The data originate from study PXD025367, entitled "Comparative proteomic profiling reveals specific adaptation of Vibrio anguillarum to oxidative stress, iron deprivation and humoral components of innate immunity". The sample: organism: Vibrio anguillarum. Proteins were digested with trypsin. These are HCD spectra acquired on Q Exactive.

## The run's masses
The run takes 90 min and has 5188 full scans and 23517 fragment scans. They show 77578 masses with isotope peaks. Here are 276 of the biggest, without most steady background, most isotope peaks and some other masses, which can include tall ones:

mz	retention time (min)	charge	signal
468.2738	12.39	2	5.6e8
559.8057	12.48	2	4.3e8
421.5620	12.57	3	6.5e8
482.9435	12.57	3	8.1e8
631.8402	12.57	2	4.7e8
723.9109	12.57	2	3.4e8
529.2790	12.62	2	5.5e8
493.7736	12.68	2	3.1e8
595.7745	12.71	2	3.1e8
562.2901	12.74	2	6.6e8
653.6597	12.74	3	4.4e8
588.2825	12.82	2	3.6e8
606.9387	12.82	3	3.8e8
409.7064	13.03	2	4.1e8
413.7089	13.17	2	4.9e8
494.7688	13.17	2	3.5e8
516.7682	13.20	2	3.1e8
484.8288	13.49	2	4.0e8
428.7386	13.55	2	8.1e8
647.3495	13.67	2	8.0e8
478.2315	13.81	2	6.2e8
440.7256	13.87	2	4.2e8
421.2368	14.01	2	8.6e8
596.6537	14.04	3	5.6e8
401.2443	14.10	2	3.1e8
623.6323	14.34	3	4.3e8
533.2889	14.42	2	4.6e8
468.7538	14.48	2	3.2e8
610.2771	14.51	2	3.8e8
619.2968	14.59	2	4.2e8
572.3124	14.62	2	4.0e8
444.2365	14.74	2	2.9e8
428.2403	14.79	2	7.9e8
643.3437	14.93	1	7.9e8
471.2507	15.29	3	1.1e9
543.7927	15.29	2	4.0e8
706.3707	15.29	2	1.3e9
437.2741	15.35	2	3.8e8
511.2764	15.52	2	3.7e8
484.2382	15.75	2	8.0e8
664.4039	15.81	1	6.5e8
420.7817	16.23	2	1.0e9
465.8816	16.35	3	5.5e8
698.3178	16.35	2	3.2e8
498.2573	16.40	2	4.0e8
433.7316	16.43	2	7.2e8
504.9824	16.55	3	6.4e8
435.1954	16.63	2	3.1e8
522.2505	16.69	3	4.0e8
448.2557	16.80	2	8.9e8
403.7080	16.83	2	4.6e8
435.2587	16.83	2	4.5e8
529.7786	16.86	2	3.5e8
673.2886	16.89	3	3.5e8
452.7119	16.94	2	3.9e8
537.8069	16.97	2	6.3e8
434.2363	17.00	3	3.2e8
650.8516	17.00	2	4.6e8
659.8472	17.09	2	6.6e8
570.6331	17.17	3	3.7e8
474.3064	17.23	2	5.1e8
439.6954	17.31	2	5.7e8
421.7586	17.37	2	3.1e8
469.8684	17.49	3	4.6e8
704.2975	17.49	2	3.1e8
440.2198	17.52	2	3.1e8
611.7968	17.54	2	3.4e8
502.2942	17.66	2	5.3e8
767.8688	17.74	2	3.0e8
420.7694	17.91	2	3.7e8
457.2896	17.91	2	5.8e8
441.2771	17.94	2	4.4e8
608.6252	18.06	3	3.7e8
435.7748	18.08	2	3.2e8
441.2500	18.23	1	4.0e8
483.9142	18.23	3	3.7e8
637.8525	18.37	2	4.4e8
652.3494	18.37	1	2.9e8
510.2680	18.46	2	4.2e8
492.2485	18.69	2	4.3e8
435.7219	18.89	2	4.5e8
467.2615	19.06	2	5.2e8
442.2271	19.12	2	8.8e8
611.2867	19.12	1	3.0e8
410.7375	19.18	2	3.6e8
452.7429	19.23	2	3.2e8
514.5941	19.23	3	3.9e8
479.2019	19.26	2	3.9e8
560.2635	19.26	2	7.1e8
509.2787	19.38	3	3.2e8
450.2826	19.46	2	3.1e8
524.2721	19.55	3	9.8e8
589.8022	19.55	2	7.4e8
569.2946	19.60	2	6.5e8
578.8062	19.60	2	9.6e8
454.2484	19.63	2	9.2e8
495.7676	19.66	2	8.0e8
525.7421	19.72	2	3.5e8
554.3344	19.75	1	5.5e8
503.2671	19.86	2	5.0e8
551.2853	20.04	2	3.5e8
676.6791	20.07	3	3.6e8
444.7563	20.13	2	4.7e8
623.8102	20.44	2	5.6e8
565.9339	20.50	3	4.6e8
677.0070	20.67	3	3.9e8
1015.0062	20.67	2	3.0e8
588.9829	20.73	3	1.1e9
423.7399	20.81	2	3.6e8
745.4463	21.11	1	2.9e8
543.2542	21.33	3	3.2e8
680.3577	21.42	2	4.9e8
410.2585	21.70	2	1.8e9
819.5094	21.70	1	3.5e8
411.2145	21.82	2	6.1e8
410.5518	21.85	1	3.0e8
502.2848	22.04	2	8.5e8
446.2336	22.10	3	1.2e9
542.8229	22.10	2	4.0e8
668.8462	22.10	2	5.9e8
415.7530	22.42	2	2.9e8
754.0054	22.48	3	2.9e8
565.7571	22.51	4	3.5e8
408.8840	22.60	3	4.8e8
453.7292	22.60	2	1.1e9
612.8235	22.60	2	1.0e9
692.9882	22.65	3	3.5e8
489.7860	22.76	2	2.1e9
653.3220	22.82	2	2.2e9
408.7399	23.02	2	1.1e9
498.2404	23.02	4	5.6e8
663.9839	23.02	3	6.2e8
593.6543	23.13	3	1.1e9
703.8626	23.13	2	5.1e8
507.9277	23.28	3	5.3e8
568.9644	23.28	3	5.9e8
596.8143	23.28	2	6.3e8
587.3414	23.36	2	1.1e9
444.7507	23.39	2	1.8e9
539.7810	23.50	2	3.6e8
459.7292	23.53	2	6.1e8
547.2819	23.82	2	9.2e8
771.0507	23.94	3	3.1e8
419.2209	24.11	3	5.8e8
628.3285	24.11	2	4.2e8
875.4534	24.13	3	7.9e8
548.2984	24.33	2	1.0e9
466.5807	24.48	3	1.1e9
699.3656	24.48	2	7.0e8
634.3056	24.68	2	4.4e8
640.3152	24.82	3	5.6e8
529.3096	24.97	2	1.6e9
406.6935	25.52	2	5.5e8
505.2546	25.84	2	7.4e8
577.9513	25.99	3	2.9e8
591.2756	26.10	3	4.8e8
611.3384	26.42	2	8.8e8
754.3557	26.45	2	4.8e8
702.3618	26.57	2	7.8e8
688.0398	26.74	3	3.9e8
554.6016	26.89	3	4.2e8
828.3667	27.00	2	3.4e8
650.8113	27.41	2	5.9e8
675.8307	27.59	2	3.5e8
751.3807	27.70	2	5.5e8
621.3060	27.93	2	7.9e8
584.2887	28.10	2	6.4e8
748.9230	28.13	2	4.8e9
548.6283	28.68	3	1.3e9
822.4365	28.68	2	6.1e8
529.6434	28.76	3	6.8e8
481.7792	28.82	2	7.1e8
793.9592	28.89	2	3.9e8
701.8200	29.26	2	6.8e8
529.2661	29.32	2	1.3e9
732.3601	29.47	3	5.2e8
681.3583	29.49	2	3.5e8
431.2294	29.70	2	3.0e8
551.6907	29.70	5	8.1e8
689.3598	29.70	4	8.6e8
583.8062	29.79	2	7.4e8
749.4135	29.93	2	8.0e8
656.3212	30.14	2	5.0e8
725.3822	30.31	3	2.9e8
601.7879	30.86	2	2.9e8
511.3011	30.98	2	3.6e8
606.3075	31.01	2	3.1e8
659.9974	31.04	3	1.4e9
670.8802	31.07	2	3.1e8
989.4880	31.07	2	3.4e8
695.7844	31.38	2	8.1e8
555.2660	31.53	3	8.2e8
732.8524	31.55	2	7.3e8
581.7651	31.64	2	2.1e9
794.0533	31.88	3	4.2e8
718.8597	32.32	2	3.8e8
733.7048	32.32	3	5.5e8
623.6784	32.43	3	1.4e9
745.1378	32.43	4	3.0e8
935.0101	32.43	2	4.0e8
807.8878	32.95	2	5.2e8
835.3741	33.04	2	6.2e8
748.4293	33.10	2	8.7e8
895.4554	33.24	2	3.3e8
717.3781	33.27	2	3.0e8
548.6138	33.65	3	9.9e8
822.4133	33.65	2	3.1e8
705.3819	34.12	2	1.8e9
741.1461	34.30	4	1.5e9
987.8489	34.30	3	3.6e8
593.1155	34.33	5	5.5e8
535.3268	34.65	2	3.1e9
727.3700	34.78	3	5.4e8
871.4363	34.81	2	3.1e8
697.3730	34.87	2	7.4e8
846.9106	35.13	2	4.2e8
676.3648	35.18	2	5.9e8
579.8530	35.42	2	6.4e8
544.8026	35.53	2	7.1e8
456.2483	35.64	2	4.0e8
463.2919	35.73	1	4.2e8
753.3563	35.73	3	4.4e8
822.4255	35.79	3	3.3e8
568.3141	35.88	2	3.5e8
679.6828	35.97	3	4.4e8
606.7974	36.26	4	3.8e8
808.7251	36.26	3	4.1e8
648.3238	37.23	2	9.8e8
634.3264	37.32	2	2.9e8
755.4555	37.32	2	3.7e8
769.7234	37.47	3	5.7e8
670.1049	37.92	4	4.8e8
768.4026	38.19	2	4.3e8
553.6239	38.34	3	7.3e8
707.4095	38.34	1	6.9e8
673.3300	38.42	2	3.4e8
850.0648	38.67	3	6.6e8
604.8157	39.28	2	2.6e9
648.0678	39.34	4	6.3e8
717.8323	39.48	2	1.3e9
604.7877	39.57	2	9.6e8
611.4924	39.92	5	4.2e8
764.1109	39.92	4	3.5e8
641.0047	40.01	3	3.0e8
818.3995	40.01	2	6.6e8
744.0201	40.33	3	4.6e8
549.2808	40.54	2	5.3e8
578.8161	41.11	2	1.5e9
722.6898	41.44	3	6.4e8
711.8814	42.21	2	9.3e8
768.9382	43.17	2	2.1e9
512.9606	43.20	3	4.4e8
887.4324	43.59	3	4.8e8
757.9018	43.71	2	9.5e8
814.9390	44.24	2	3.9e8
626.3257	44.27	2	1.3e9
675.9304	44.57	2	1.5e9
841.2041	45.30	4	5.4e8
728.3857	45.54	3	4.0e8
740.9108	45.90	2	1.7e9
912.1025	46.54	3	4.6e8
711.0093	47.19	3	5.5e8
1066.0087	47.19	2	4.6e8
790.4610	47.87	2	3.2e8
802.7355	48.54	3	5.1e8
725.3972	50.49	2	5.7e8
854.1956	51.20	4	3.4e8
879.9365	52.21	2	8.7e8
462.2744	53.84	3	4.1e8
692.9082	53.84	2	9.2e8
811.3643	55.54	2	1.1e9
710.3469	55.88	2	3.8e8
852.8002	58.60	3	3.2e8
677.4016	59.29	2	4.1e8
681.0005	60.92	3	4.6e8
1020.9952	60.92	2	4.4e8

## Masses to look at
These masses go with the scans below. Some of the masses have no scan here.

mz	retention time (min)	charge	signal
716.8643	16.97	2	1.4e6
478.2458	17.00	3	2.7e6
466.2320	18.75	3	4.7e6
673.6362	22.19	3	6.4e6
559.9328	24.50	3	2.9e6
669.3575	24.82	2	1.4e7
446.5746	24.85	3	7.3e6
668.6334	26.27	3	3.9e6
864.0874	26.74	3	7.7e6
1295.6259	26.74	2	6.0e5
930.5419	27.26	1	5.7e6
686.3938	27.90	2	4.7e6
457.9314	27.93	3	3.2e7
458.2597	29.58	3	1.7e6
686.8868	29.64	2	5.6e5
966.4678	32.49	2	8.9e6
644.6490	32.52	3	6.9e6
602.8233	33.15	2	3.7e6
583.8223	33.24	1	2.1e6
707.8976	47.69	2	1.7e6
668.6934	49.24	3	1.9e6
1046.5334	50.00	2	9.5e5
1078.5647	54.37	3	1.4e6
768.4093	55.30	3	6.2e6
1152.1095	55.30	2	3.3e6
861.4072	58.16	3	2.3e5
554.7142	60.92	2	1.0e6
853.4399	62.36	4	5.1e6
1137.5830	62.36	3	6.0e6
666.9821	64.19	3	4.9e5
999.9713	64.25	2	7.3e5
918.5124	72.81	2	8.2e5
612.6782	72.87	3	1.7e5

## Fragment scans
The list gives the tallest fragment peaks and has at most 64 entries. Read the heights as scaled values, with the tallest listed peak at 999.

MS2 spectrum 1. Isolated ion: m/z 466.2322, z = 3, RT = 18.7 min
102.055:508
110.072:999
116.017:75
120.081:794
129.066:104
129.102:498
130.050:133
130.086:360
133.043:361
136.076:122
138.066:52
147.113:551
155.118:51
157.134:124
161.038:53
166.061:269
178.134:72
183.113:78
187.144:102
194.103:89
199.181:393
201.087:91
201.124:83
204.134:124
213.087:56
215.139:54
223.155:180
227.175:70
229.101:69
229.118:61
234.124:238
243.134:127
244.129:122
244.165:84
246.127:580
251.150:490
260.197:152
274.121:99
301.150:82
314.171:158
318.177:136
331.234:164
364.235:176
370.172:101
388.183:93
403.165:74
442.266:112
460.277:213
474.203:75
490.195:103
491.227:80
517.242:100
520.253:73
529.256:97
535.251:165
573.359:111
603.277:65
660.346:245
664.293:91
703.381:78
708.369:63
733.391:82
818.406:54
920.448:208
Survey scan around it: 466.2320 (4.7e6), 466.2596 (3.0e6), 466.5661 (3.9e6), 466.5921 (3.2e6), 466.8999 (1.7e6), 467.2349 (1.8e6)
Call: unknown

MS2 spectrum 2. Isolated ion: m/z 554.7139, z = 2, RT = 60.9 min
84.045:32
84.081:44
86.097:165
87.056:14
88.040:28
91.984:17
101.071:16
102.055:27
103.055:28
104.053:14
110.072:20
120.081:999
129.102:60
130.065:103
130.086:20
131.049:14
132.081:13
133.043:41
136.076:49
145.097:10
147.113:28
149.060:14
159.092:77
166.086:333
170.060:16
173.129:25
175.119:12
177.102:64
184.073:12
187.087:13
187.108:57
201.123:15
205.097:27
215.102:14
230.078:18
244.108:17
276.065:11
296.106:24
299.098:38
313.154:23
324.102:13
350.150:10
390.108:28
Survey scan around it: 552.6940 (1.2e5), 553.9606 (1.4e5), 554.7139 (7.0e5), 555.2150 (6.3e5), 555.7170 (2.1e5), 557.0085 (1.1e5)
Call: NDC[Carbamidomethyl]YWGFF, fairly high, 85%; another sequence or form, very low, 15%
Labelled peaks:
120.081: immonium F
166.086: y1
159.092: immonium W
177.102: internal GF-CO
136.076: immonium Y
133.043: immonium C(cam)
390.108: b3
88.040: immonium D
205.097: internal GF
296.106: internal C[Carbamidomethyl]Y-CO
313.154: y2
230.078: b2
244.108: internal WG
87.056: a1
324.102: internal C[Carbamidomethyl]Y
276.065: internal DC[Carbamidomethyl]
350.150: internal YW

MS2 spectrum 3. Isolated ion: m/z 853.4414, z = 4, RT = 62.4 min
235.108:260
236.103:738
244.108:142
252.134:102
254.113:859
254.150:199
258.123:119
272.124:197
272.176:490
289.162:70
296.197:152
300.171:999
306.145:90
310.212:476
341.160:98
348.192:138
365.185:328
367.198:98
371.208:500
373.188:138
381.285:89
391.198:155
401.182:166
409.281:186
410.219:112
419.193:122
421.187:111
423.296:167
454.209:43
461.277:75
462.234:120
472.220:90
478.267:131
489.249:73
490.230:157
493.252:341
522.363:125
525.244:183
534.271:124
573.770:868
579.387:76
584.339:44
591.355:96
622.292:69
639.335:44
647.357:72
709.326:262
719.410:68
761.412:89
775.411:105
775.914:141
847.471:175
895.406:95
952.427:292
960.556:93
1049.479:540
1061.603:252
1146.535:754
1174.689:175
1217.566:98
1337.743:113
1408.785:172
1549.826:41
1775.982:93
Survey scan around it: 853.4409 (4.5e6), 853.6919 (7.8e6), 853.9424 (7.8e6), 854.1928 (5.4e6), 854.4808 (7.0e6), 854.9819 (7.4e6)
Call: VPVLLGVTNHEFGWILPSSFAPPGWSEGFNR, high, 99%
Labelled peaks:
573.770: y10 2+
254.113: internal PSS-H2O
1146.535: y10
1049.479: y9
310.212: internal PVL
493.252: y4
952.427: y8
709.326: y6
272.124: internal PSS
409.281: b4
525.244: y9 2+
423.296: internal PVLL
490.230: internal PSSFA
296.197: b3
775.914: b14 2+ iso1
522.363: b5
419.193: internal PSSF
775.411: b14 2+
252.134: internal PPG
1217.566: y11
341.160: internal PGW
895.406: y7
1775.982: b16
306.145: internal SFA
381.285: a4
579.387: b6
289.162: y2
622.292: y5
1549.826: b14

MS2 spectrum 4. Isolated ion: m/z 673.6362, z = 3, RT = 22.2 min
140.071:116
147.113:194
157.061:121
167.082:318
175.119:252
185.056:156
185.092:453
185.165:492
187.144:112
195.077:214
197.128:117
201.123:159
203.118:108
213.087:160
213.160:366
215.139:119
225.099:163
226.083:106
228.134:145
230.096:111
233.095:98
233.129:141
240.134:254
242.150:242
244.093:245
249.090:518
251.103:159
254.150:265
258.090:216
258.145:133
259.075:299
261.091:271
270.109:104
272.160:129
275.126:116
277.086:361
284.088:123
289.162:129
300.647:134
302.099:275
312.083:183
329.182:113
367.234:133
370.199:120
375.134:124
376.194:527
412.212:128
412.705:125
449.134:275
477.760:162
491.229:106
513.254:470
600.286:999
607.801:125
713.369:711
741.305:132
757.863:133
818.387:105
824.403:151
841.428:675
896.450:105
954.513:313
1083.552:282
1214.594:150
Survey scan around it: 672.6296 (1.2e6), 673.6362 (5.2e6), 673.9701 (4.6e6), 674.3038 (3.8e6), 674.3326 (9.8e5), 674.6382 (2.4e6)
Call: M[Oxidation]EGDLNEMEIQLSHSNR, high, 99%
Labelled peaks:
600.286: y5
713.369: y6
841.428: y7
376.194: y3
249.090: a2
513.254: y4
277.086: b2
954.513: y8
259.075: b2-H2O
1083.552: y9
302.099: internal EGD
449.134: b4
261.091: internal EM
175.119: y1
244.093: internal NE
242.150: internal IQ
225.099: internal SH
477.760: y8 2+
213.087: b2-CH4SO
201.123: internal LS
824.403: y7-NH3
1214.594: y10
228.134: internal LN
300.647: y5 2+
741.305: b7-CH4SO
289.162: y2
412.212: y7-H2O 2+
412.705: y7-NH3 2+
607.801: y10 2+
375.134: internal NEM
284.088: internal EGD-H2O
329.182: internal QLS
226.083: internal NE-H2O
270.109: b3-CH4SO
233.095: internal EM-CO

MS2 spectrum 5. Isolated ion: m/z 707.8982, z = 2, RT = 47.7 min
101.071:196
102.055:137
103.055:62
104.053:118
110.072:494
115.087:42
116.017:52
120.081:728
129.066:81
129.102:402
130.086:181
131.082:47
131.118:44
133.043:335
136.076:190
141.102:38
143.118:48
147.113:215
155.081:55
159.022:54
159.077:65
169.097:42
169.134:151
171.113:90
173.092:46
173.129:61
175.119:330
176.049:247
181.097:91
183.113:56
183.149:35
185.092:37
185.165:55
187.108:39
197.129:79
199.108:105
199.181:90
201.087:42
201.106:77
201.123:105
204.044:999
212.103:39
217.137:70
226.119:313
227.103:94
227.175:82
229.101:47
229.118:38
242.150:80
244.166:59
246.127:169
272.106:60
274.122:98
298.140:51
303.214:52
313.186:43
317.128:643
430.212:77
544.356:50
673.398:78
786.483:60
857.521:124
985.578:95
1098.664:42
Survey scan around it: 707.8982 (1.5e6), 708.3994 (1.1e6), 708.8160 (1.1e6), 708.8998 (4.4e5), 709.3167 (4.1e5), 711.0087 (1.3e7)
Call: [Carbamyl]-C[Carbamidomethyl]LLQAIEQLKR, fairly high, 90%
Labelled peaks:
204.044: b1
317.128: b2
133.043: immonium C(cam)
175.119: y1
176.049: a1
101.071: immonium Q
102.055: immonium E
857.521: y7
985.578: y8
673.398: y5
430.212: b3
786.483: y6
303.214: y2
544.356: y4
313.186: internal LQA
1098.664: y9

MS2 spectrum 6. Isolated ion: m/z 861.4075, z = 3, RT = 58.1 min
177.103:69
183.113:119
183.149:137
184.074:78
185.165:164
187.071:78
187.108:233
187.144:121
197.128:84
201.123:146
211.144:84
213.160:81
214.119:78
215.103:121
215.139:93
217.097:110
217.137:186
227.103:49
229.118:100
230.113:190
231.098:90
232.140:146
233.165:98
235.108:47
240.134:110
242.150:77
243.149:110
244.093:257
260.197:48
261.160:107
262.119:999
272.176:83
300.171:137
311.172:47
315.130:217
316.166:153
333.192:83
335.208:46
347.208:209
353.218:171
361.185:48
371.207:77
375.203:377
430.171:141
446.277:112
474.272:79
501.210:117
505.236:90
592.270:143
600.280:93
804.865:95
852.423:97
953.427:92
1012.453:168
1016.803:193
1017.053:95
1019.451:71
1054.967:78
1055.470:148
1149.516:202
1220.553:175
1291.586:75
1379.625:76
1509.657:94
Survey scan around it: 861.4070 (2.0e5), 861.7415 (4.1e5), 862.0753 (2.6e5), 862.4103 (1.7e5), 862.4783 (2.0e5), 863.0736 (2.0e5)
Call: GGFLVADQWVMSAAHC[Carbamidomethyl]FLSGSEGR, high, 99%
Labelled peaks:
262.119: b3
375.203: b4
315.130: internal ADQ
347.208: a4
1149.516: y10
230.113: internal SAA
1220.553: y11
1012.453: y9
1055.470: y19 2+ iso1
232.140: y2
592.270: y6
430.171: internal DQW
501.210: internal ADQW
446.277: a5
852.423: y8
804.865: y15 2+
1509.657: y14
953.427: y17-NH3 2+
505.236: y5
474.272: b5
1054.967: y19 2+
1291.586: y12
1019.451: y18 2+
361.185: y3

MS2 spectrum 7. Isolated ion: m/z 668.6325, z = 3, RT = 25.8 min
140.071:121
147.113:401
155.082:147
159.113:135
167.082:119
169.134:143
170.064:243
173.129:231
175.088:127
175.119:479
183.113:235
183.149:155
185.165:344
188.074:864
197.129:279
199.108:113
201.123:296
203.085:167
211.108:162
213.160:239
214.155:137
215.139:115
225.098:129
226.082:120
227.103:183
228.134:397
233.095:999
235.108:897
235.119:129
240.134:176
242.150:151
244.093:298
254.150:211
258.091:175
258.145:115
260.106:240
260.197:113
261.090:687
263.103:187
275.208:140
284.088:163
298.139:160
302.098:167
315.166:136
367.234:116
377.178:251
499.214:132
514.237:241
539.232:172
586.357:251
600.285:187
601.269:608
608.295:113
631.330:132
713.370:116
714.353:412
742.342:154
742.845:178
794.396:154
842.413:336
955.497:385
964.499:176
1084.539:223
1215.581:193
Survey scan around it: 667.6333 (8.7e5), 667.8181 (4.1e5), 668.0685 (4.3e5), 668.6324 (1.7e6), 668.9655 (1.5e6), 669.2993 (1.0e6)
Call: MEGDLNEMEIQLSHSN[Deamidated]R, high, 98%
Labelled peaks:
233.095: a2
261.090: b2
601.269: y5
175.119: y1
714.353: y6
955.497: y8
842.413: y7
377.178: y3
514.237: y4
1084.539: y9
1215.581: y10
302.098: internal EGD
284.088: internal EGD-H2O
608.295: y10 2+

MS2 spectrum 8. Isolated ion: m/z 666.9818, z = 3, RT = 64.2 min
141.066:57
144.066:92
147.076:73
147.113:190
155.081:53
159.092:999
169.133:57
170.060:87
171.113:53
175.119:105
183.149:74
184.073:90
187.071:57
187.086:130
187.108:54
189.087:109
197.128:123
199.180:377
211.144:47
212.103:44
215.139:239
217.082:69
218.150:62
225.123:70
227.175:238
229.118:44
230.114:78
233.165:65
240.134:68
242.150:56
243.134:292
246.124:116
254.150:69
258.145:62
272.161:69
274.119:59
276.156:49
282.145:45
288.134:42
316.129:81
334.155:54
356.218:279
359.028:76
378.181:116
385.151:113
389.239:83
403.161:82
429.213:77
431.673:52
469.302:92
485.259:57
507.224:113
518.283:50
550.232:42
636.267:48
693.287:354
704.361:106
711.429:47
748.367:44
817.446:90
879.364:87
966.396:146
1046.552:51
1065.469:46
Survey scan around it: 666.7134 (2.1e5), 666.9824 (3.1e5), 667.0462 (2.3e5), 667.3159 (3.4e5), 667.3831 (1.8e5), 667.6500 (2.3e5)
Call: DTWFLTGIVSWGEEC[Carbamidomethyl]AK, high, 99%
Labelled peaks:
159.092: immonium W
693.287: y6
147.113: y1
966.396: y8
378.181: y3
385.151: b3-H2O
507.224: y4
189.087: a2
879.364: y7
403.161: b3
272.161: internal LTG
254.150: internal LTG-H2O
217.082: b2
218.150: y2
431.673: y7-NH3 2+
636.267: y5
1065.469: y9
550.232: b4
Looks chimeric with: ILEIIELQTQIWELEK [z=3] - b2 227.175, y2 276.156, b3 356.218, y3 389.239, b4 469.302, y4 518.283, y5 704.361, b6 711.429, y6 817.446, y8 1046.552

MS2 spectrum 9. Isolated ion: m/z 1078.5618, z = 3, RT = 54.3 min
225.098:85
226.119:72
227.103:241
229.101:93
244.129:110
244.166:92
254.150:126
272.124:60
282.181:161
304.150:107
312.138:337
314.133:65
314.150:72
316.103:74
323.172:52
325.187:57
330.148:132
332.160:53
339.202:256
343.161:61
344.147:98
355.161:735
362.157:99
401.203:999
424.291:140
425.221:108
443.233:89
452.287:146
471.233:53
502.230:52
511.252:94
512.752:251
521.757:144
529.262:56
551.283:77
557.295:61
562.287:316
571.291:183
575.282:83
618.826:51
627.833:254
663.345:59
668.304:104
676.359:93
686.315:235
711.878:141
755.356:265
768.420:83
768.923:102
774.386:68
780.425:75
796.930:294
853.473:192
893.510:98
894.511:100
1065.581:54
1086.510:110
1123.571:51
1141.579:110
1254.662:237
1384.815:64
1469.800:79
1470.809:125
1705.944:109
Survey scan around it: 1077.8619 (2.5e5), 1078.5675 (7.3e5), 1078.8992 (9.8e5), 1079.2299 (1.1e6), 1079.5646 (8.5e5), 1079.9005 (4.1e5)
Call: SHHPPQGTVTVLPALGLPMTLPSFPEQPVGE, high, 99%
Labelled peaks:
401.203: y4
355.161: internal PEQ
312.138: internal PMT-H2O
562.287: b11-H2O 2+
796.930: b16 2+
755.356: y7
339.202: internal PALG
627.833: b12 2+
512.752: b10-H2O 2+
227.103: internal PE
1254.662: b12
686.315: internal PSFPEQ
853.473: b17 2+
571.291: b11 2+
282.181: internal LPA
452.287: internal PALGL
521.757: b10 2+
711.878: b14 2+
330.148: internal PMT
254.150: internal PVG
1086.510: y10
1141.579: b11
1705.944: b17
304.150: y3
768.923: b15 2+ iso1
362.157: b3
344.147: b3-H2O
511.252: y5-H2O
676.359: b13 2+
229.101: internal PM
443.233: internal LPMT
225.098: b2
768.420: b15 2+
551.283: internal PEQPV
226.119: internal PQ
314.150: internal PSF-H2O
325.187: internal QPV
529.262: y5
1065.581: b21-H2O 2+
471.233: b9 2+
332.160: internal PSF
323.172: internal PPQ
502.230: internal FPEQ
618.826: b12-H2O 2+
1123.571: b11-H2O

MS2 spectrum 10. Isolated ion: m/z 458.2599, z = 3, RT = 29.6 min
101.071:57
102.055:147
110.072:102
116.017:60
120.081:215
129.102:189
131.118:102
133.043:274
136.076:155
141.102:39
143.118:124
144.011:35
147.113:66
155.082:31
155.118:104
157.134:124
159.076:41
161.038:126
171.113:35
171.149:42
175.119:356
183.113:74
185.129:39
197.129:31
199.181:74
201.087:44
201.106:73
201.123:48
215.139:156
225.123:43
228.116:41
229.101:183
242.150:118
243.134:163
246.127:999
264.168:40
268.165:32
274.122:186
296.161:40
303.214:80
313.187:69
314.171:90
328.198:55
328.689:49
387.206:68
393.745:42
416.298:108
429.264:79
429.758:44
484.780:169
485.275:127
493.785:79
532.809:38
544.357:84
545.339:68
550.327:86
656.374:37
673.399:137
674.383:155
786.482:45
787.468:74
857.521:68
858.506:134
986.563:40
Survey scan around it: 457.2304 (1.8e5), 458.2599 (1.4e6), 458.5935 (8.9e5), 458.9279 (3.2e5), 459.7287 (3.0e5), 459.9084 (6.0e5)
Relative to scan 5, this peptide measures about 42.02 Da lighter. The peaks in common include scan 5's y1, y2, y4, y5, y6 and y7.
Call: C[Carbamidomethyl]LLQ[Deamidated]AIEQLKR, fairly high, 90%; C[Carbamidomethyl]LLQAIEQ[Deamidated]LKR, very low, 10%
The fragments leave the site open.
Labelled peaks, taking the likeliest candidate:
246.127: a2
175.119: y1
133.043: a1
274.122: b2
484.780: y8-H2O 2+
243.134: internal LQ[Deamidated]
215.139: internal LQ[Deamidated]-CO
102.055: immonium E
673.399: y5
485.275: y8-NH3 2+
157.134: internal AI-CO
242.150: internal QL
416.298: y3
314.171: internal LQ[Deamidated]A
550.327: y9 2+
544.357: y4
303.214: y2
429.264: y7 2+
493.785: y8 2+
857.521: y7
387.206: b3
101.071: immonium Q
328.198: y5-H2O 2+
328.689: y5-NH3 2+
786.482: y6
201.087: internal Q[Deamidated]A
393.745: y6 2+
264.168: y4-NH3 2+
986.563: y8
185.129: internal AI
656.374: y5-NH3

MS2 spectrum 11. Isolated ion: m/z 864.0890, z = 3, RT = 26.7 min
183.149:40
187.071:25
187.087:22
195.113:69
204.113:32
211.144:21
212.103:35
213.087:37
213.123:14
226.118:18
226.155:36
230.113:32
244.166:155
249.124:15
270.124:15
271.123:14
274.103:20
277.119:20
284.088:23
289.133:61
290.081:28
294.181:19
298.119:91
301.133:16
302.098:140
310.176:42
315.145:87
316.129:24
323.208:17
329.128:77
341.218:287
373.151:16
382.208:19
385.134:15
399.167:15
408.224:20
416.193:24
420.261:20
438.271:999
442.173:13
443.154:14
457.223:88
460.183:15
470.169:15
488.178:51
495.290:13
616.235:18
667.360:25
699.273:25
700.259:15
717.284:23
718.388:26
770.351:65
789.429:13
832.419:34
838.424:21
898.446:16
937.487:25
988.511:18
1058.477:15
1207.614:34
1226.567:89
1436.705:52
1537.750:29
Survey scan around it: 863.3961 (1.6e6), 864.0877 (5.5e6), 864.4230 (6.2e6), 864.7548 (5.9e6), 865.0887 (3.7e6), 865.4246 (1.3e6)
Call: DGEWQTPLPAC[Carbamidomethyl]KPQGVIC[Carbamidomethyl]DPPPK, fairly high, 90%
Labelled peaks:
438.271: y4
341.218: y3
244.166: y2
302.098: b3
298.119: internal EW-H2O
457.223: internal PAC[Carbamidomethyl]K
315.145: internal WQ
329.128: internal PAC[Carbamidomethyl]
195.113: internal PP
289.133: internal C[Carbamidomethyl]K
488.178: b4
183.149: internal PL-CO
213.087: internal DP
226.155: y2-H2O
212.103: internal QT-H2O
1207.614: y11
832.419: y15 2+
230.113: internal QT
937.487: y17 2+
187.071: internal GE
667.360: internal PLPAC[Carbamidomethyl]K
699.273: b6-H2O
416.193: internal WQT
316.129: internal EW
717.284: b6
284.088: b3-H2O
211.144: internal PL
274.103: a3
420.261: y4-H2O
382.208: internal PQGV
616.235: b5
226.118: internal PQ
323.208: y3-H2O
373.151: internal GEW
460.183: a4
470.169: b4-H2O
700.259: b6-NH3
495.290: internal PQGVI

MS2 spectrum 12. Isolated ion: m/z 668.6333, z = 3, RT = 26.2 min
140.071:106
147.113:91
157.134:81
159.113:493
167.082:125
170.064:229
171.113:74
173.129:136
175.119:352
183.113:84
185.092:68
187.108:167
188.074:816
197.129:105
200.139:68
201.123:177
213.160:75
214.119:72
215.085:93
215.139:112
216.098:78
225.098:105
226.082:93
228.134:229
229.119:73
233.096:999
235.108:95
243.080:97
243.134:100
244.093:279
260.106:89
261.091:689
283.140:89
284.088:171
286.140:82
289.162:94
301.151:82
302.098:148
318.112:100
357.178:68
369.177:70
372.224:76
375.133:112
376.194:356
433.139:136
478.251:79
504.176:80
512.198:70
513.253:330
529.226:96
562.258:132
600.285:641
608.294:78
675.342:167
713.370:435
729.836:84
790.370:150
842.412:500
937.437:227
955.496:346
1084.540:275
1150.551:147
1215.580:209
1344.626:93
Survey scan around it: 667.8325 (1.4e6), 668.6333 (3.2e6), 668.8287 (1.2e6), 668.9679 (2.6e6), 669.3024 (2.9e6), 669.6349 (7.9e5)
The same precursor as scan 7 and at about the same time. A modification may sit on another residue here, which would move the fragments between the two sites. Shared peaks include scan 7's b2, y1, y7, y8, y9, y10 and y10 2+.
Call: MEGDLNEMEIQ[Deamidated]LSHSNR, high, 99%
Labelled peaks:
233.096: a2
261.091: b2
600.285: y5
842.412: y7
713.370: y6
376.194: y3
175.119: y1
955.496: y8
513.253: y4
244.093: internal NE
1084.540: y9
228.134: internal LN
1215.580: y10
201.123: internal LS
284.088: internal EGD-H2O
302.098: internal EGD
173.129: internal LS-CO
433.139: b4
375.133: internal NEM
215.139: internal EI-CO
225.098: internal SH
243.134: internal EI
318.112: b3
243.080: b2-H2O
289.162: y2
1344.626: y11
226.082: internal NE-H2O
183.113: internal LS-H2O
729.836: y12 2+
286.140: internal GDL
504.176: internal NEME
478.251: y8 2+
608.294: y10 2+
216.098: internal NE-CO
229.119: internal DL
357.178: internal LNE
200.139: internal LN-CO

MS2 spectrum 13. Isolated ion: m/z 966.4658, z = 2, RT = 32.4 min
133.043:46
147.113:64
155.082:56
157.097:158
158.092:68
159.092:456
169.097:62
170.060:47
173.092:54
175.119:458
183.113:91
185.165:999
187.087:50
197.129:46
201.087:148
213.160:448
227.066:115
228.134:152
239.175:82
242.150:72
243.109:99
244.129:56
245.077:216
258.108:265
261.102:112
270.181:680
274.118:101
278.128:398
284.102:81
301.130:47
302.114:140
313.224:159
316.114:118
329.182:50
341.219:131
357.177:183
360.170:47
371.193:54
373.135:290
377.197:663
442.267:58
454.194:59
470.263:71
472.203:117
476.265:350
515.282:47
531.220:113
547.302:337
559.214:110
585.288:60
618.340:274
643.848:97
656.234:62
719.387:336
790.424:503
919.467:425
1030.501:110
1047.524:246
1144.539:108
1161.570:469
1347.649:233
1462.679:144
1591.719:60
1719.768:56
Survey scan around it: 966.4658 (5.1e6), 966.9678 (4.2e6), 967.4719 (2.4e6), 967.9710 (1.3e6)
Call: IVGAEDWNQEATAAVVCR, high, 99%
Labelled peaks:
185.165: a2
270.181: b3
377.197: y3
790.424: y8
1161.570: y11
175.119: y1
159.092: immonium W
213.160: b2
919.467: y9
278.128: y2
476.265: y4
547.302: y5
719.387: y7
373.135: internal GAED
618.340: y6
258.108: internal QE
1047.524: y10
1347.649: y12
245.077: internal ED
357.177: internal VGAE
313.224: a4
157.097: internal VG
228.134: internal VGA
201.087: internal AE
1462.679: y13
302.114: internal DW
341.219: b4
316.114: internal AED
227.066: internal ED-H2O
261.102: y2-NH3
1030.501: y10-NH3
1144.539: y11-NH3
274.118: internal DW-CO
243.109: internal NQ
242.150: internal AAV
470.263: b5
158.092: y1-NH3
1591.719: y14
585.288: b6
442.267: a5
244.129: internal ATA
1719.768: y16
155.082: internal AT-H2O
173.092: internal AT
360.170: y3-NH3
301.130: internal WN

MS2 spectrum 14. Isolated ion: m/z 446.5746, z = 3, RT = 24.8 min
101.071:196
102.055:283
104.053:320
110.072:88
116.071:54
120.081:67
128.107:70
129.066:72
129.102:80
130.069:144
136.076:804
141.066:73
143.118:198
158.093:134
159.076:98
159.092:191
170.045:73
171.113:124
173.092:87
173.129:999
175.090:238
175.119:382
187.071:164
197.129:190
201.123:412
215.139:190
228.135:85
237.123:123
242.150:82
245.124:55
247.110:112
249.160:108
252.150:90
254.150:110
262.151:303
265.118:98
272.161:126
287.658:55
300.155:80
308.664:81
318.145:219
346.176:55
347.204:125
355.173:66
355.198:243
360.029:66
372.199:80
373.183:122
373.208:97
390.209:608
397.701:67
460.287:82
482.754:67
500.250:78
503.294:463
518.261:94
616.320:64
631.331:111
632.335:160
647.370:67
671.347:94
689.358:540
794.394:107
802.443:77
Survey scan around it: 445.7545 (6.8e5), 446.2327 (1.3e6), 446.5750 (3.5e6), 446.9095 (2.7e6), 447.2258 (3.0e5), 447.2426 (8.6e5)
Call: TVATYLGEIQSR, high, 99%
Labelled peaks:
173.129: a2
136.076: immonium Y
390.209: y3
689.358: y6
503.294: y4
201.123: b2
175.119: y1
262.151: y2
102.055: immonium E
355.198: b4-H2O
143.118: internal VA-CO
101.071: immonium Q
187.071: internal GE
632.335: y5
158.093: y1-NH3
272.161: b3
171.113: internal VA
237.123: internal TY-CO
373.183: y3-NH3
247.110: internal TY-H2O
254.150: b3-H2O
265.118: internal TY
159.076: internal GE-CO
373.208: b4
671.347: y6-H2O
518.261: b5-H2O
252.150: y4 2+
173.092: internal AT
242.150: internal IQ
372.199: y3-H2O
300.155: internal LGE
802.443: y7
245.124: y2-NH3

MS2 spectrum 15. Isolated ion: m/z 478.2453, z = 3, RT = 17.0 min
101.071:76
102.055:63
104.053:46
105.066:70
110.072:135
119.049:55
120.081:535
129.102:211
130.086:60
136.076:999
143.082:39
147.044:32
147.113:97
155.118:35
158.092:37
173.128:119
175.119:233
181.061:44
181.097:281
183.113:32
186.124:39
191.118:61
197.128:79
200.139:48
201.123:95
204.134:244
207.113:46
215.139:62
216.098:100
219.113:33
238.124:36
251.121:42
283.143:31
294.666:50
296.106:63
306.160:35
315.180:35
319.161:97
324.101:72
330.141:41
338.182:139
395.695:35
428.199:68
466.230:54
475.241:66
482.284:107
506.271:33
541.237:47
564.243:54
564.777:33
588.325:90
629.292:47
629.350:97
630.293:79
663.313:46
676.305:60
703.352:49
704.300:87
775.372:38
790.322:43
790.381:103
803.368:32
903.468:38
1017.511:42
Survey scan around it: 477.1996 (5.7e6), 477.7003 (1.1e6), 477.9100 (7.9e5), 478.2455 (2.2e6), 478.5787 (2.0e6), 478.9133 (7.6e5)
Call: LSSQNLSDLHYR, high, 99%
Labelled peaks:
136.076: immonium Y
175.119: y1
338.182: y2
110.072: immonium H
173.128: a2
790.381: y6
201.123: b2
588.325: y4
101.071: immonium Q
475.241: y3
294.666: y4 2+
703.352: y5
1017.511: y8
330.141: internal SQN
903.468: y7
158.092: y1-NH3
238.124: y3 2+
395.695: y6 2+
564.777: y9-NH3 2+
183.113: b2-H2O

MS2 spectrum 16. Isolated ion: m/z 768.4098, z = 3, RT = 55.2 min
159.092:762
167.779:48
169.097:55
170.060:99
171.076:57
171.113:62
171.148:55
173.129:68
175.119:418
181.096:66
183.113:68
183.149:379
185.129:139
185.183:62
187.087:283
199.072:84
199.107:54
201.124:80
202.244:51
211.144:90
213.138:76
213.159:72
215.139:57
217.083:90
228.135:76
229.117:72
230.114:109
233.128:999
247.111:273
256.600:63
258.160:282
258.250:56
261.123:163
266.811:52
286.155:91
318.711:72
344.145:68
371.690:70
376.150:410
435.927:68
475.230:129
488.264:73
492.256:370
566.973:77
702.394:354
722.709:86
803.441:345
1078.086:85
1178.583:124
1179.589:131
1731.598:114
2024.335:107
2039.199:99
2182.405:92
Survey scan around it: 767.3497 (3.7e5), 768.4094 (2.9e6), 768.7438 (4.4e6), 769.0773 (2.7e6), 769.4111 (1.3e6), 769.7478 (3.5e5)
Call: WVDTQVVLALPYDTPIPGYR, fairly high, 90%
Labelled peaks:
159.092: immonium W
175.119: y1
376.150: internal PYD
492.256: y4
702.394: y6
803.441: y7
258.160: a2
1179.589: y10 iso1
475.230: y4-NH3
1178.583: y10
286.155: b2

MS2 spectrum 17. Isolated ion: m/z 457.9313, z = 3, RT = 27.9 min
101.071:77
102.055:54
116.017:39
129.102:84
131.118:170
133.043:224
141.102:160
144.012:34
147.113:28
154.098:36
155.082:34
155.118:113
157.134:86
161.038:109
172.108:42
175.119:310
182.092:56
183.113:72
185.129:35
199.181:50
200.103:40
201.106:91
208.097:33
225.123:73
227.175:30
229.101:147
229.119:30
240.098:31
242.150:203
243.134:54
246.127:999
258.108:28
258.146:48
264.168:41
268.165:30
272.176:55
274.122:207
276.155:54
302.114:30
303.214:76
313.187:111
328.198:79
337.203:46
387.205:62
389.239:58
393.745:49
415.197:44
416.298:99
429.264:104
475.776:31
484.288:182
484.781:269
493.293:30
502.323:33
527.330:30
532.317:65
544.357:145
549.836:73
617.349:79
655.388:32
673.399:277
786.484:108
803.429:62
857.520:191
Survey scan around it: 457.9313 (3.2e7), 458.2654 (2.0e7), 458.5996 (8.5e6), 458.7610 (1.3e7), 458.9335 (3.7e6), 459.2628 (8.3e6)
Relative to scan 10, this peptide measures about 0.99 Da lighter. The peaks in common include that scan's y2, y3, y4, y5, y6, y6 2+, y7 and y7 2+. Shifted by that mass, divided by the ion's charge: scan 10's y8 2+ to 493.293, y9 2+ to 549.836.
Call: C[Carbamidomethyl]LLQAIEQLKR, high, 99%
Labelled peaks:
246.127: a2
175.119: y1
673.399: y5
484.781: y8-NH3 2+
133.043: a1
274.122: b2
242.150: internal LQ
857.520: y7
484.288: y8-H2O 2+
544.357: y4
313.187: internal LQA
786.484: y6
429.264: y7 2+
416.298: y3
157.134: internal AI-CO
328.198: y5-H2O 2+
101.071: immonium Q
303.214: y2
225.123: internal IE-H2O
549.836: y9 2+
387.205: b3
102.055: immonium E
243.134: internal IE
199.181: internal LL-CO
393.745: y6 2+
337.203: y5 2+
172.108: internal QA-CO
264.168: y4-NH3 2+
200.103: internal QA
185.129: internal AI
655.388: y5-H2O
240.098: internal EQ-H2O
493.293: y8 2+
527.330: y4-NH3
227.175: internal LL
258.108: internal EQ

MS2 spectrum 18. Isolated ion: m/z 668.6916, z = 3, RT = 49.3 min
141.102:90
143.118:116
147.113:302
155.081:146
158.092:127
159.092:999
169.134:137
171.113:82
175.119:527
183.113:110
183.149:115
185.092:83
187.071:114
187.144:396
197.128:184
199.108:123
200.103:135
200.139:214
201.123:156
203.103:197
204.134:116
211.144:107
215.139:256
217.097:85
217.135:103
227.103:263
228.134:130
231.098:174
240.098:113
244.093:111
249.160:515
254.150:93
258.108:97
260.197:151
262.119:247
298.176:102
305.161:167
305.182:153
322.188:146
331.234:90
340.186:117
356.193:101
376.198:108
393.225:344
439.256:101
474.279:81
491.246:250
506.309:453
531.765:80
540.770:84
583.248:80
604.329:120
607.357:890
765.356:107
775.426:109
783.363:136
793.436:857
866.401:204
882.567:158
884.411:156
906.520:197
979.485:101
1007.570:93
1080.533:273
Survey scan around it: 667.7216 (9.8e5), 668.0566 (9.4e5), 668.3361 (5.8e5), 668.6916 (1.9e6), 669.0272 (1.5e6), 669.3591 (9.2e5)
Call: TENTHSLTLTLWTLAFR, high, 99%
Labelled peaks:
159.092: immonium W
607.357: y5
793.436: y6
175.119: y1
506.309: y4
187.144: internal LT-CO
393.225: y3
1080.533: b10-H2O
215.139: internal LT
866.401: b8-H2O
203.103: a2
906.520: y7
197.128: internal LT-H2O
231.098: b2
305.161: y2-NH3
201.123: internal SL
884.411: b8
322.188: y2
783.363: b7
158.092: y1-NH3
244.093: internal EN
183.113: internal SL-H2O
775.426: y6-H2O
376.198: y3-NH3
765.356: b7-H2O
979.485: b9-H2O
1007.570: y8
540.770: b10-H2O 2+
583.248: b5

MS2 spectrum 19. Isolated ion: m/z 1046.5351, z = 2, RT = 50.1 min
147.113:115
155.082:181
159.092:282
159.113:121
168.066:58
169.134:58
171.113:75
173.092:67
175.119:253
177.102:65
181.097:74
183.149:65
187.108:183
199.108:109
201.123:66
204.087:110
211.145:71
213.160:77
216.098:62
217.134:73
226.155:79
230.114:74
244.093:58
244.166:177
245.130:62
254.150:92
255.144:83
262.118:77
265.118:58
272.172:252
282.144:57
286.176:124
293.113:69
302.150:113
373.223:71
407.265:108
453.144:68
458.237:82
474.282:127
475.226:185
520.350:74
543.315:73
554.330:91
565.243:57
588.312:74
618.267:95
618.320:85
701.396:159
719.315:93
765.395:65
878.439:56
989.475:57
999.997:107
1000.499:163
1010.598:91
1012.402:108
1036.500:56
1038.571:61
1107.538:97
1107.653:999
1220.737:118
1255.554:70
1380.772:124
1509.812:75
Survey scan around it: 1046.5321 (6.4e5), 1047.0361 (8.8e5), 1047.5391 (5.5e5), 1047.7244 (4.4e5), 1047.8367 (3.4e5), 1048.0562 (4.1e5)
Call: GFGGTYEC[Carbamidomethyl]LPPLVLIGNER, high, 99%
Labelled peaks:
1107.653: y10
175.119: y1
475.226: y4
701.396: y6
1380.772: y12
1220.737: y11
407.265: internal PPLV
1010.598: y9
554.330: y10 2+
262.118: b3
1509.812: y13
520.350: internal PPLVL
588.312: y5
453.144: internal YEC[Carbamidomethyl]
177.102: a2
216.098: internal GGT
565.243: b6-H2O

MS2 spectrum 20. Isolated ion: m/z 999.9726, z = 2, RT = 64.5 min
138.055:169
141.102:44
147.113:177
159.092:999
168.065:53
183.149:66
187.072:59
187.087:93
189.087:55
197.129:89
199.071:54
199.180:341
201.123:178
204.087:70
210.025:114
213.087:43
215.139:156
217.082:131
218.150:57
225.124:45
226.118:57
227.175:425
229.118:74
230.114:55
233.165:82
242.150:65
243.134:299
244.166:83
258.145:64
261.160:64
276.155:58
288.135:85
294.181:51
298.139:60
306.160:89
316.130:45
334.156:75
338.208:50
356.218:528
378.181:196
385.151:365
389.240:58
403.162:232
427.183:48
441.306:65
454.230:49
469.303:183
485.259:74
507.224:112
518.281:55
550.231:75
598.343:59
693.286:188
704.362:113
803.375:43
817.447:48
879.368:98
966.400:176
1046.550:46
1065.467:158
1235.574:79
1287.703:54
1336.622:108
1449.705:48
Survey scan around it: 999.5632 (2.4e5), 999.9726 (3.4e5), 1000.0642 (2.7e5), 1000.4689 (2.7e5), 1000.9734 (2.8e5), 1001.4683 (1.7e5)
The same neutral mass as scan 8, at another charge and at about the same time. The peaks in common include that scan's y1, y2, y3, y4, y6, y7, y8 and y9.
Call: DTWFLTGIVSWGEEC[Carbamidomethyl]AK, high, 99%
Labelled peaks:
159.092: immonium W
385.151: b3-H2O
403.162: b3
378.181: y3
693.286: y6
201.123: y2-NH3
147.113: y1
966.400: y8
1065.467: y9
215.139: internal LT
217.082: b2
507.224: y4
1336.622: y12
879.368: y7
197.129: internal LT-H2O
306.160: internal WF-CO
288.135: internal TW
233.165: internal FL-CO
1235.574: y11
550.231: b4
334.156: internal WF
261.160: internal FL
187.072: internal GE
218.150: y2
189.087: a2
199.071: b2-H2O
1449.705: y13
803.375: b7-H2O

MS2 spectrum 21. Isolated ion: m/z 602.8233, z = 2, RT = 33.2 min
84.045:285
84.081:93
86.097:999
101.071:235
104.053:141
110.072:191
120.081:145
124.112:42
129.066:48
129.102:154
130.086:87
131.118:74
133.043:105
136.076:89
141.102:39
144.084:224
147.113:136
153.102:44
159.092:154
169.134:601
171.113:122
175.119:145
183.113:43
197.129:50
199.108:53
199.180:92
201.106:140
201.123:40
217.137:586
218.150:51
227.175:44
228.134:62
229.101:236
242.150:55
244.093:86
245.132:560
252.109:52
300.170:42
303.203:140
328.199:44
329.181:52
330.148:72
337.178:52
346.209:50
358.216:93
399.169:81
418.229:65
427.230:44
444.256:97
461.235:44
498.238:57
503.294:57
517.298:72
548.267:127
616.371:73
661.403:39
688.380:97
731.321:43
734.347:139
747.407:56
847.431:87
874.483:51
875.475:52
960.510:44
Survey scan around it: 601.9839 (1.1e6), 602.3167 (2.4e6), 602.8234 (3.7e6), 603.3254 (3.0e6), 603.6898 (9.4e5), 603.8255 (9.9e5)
Call: LMILWSDQAK, high, 99%
Labelled peaks:
86.097: immonium L/I
217.137: a2
245.132: b2
84.045: immonium Q-NH3
101.071: immonium Q
129.102: y1-H2O
159.092: immonium W
104.053: immonium M
734.347: y6
147.113: y1
548.267: y5
84.081: immonium K-NH3
358.216: b3
199.180: internal IL-CO
130.086: y1-NH3
847.431: y7
244.093: internal DQ
329.181: y3-NH3
218.150: y2
346.209: y3
960.510: y8
328.199: y3-H2O
461.235: y4
227.175: internal IL
300.170: internal LW
201.123: y2-NH3

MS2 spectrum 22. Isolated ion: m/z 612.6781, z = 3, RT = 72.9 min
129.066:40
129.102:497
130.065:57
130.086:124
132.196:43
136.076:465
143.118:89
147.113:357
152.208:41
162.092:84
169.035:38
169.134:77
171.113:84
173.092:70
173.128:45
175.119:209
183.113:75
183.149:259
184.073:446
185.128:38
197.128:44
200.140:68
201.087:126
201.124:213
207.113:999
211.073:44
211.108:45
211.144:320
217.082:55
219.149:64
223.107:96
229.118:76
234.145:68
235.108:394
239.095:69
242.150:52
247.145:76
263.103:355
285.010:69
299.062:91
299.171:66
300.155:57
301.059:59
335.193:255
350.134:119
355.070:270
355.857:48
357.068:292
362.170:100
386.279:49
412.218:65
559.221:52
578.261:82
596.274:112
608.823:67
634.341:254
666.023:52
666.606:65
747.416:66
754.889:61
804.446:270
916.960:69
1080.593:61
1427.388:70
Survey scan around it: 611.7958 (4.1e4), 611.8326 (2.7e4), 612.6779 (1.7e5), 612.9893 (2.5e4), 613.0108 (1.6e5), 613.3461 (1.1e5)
Call: SFDFVLPLLGLAEVTSK, high, 99%
Labelled peaks:
207.113: a2
129.102: y1-H2O
235.108: b2
147.113: y1
804.446: y8
335.193: y3
634.341: y6
130.086: y1-NH3
350.134: b3
596.274: b5
362.170: internal DFV
578.261: b5-H2O
234.145: y2
300.155: internal AEV
242.150: internal GLA

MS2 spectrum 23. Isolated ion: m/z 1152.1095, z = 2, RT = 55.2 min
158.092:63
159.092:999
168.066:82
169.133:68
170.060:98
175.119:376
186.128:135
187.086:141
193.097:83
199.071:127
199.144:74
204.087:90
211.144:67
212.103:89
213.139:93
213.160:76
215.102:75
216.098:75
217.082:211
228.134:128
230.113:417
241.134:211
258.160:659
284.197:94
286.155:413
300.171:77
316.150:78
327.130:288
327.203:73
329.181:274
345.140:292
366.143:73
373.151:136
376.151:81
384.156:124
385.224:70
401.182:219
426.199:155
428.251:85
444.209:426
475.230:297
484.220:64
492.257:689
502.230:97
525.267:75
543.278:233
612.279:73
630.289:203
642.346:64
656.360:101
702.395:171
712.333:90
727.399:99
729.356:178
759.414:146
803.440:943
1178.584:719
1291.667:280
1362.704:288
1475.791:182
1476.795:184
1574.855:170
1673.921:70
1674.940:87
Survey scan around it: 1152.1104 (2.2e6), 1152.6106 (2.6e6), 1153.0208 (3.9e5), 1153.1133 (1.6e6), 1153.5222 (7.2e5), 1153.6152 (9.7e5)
The same neutral mass as scan 16, at another charge and at about the same time. Recurring here: that scan's b2, y1, y4, y6, y7 and y10.
Call: WVDTQVVLALPYDTPIPGYR, high, 99%
Labelled peaks:
159.092: immonium W
803.440: y7
1178.584: y10
492.257: y4
258.160: a2
444.209: internal VDTQ
230.113: internal TQ
286.155: b2
175.119: y1
475.230: y4-NH3
345.140: internal DTQ
327.130: internal DTQ-H2O
1362.704: y12
1291.667: y11
329.181: internal TQV
401.182: b3
217.082: internal DT
630.289: b5
1476.795: y13 iso1
1475.791: y13
729.356: b6
702.395: y6
1574.855: y14
228.134: internal QV
199.071: internal DT-H2O
502.230: b4
284.197: internal VLA
712.333: b6-NH3
212.103: internal TQ-H2O
428.251: internal TQVV
376.151: internal PYD
316.150: internal VDT
213.160: internal VL
215.102: internal VD
199.144: internal VV
327.203: internal QVV
612.279: b5-H2O
1673.921: y15
211.144: internal LP
484.220: b4-H2O
158.092: y1-NH3

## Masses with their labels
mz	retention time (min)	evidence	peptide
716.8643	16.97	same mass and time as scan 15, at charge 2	LSSQNLSDLHYR
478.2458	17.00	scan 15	LSSQNLSDLHYR
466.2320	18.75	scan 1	not assigned
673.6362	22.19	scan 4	M[Oxidation]EGDLNEMEIQLSHSNR
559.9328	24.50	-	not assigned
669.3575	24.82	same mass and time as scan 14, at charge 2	TVATYLGEIQSR
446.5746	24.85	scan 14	TVATYLGEIQSR
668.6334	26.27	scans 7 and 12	MEGDLNEMEIQ[Deamidated]LSHSNR
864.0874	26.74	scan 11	DGEWQTPLPAC[Carbamidomethyl]KPQGVIC[Carbamidomethyl]DPPPK
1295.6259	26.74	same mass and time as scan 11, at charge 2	DGEWQTPLPAC[Carbamidomethyl]KPQGVIC[Carbamidomethyl]DPPPK
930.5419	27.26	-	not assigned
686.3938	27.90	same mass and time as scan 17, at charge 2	C[Carbamidomethyl]LLQAIEQLKR
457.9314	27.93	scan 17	C[Carbamidomethyl]LLQAIEQLKR
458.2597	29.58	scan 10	C[Carbamidomethyl]LLQ[Deamidated]AIEQLKR (site uncertain)
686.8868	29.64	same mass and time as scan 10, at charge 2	C[Carbamidomethyl]LLQ[Deamidated]AIEQLKR (site uncertain)
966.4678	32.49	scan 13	IVGAEDWNQEATAAVVCR
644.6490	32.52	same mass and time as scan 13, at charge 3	IVGAEDWNQEATAAVVCR
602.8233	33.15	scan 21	LMILWSDQAK
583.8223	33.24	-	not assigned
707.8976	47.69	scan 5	[Carbamyl]-C[Carbamidomethyl]LLQAIEQLKR
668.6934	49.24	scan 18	TENTHSLTLTLWTLAFR
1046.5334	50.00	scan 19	GFGGTYEC[Carbamidomethyl]LPPLVLIGNER
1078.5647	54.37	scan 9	SHHPPQGTVTVLPALGLPMTLPSFPEQPVGE
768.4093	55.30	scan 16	WVDTQVVLALPYDTPIPGYR
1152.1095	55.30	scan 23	WVDTQVVLALPYDTPIPGYR
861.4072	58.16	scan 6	GGFLVADQWVMSAAHC[Carbamidomethyl]FLSGSEGR
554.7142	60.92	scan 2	NDC[Carbamidomethyl]YWGFF
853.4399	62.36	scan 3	VPVLLGVTNHEFGWILPSSFAPPGWSEGFNR
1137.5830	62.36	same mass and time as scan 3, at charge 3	VPVLLGVTNHEFGWILPSSFAPPGWSEGFNR
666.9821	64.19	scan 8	DTWFLTGIVSWGEEC[Carbamidomethyl]AK
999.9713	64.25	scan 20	DTWFLTGIVSWGEEC[Carbamidomethyl]AK
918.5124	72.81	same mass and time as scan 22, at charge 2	SFDFVLPLLGLAEVTSK
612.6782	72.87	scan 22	SFDFVLPLLGLAEVTSK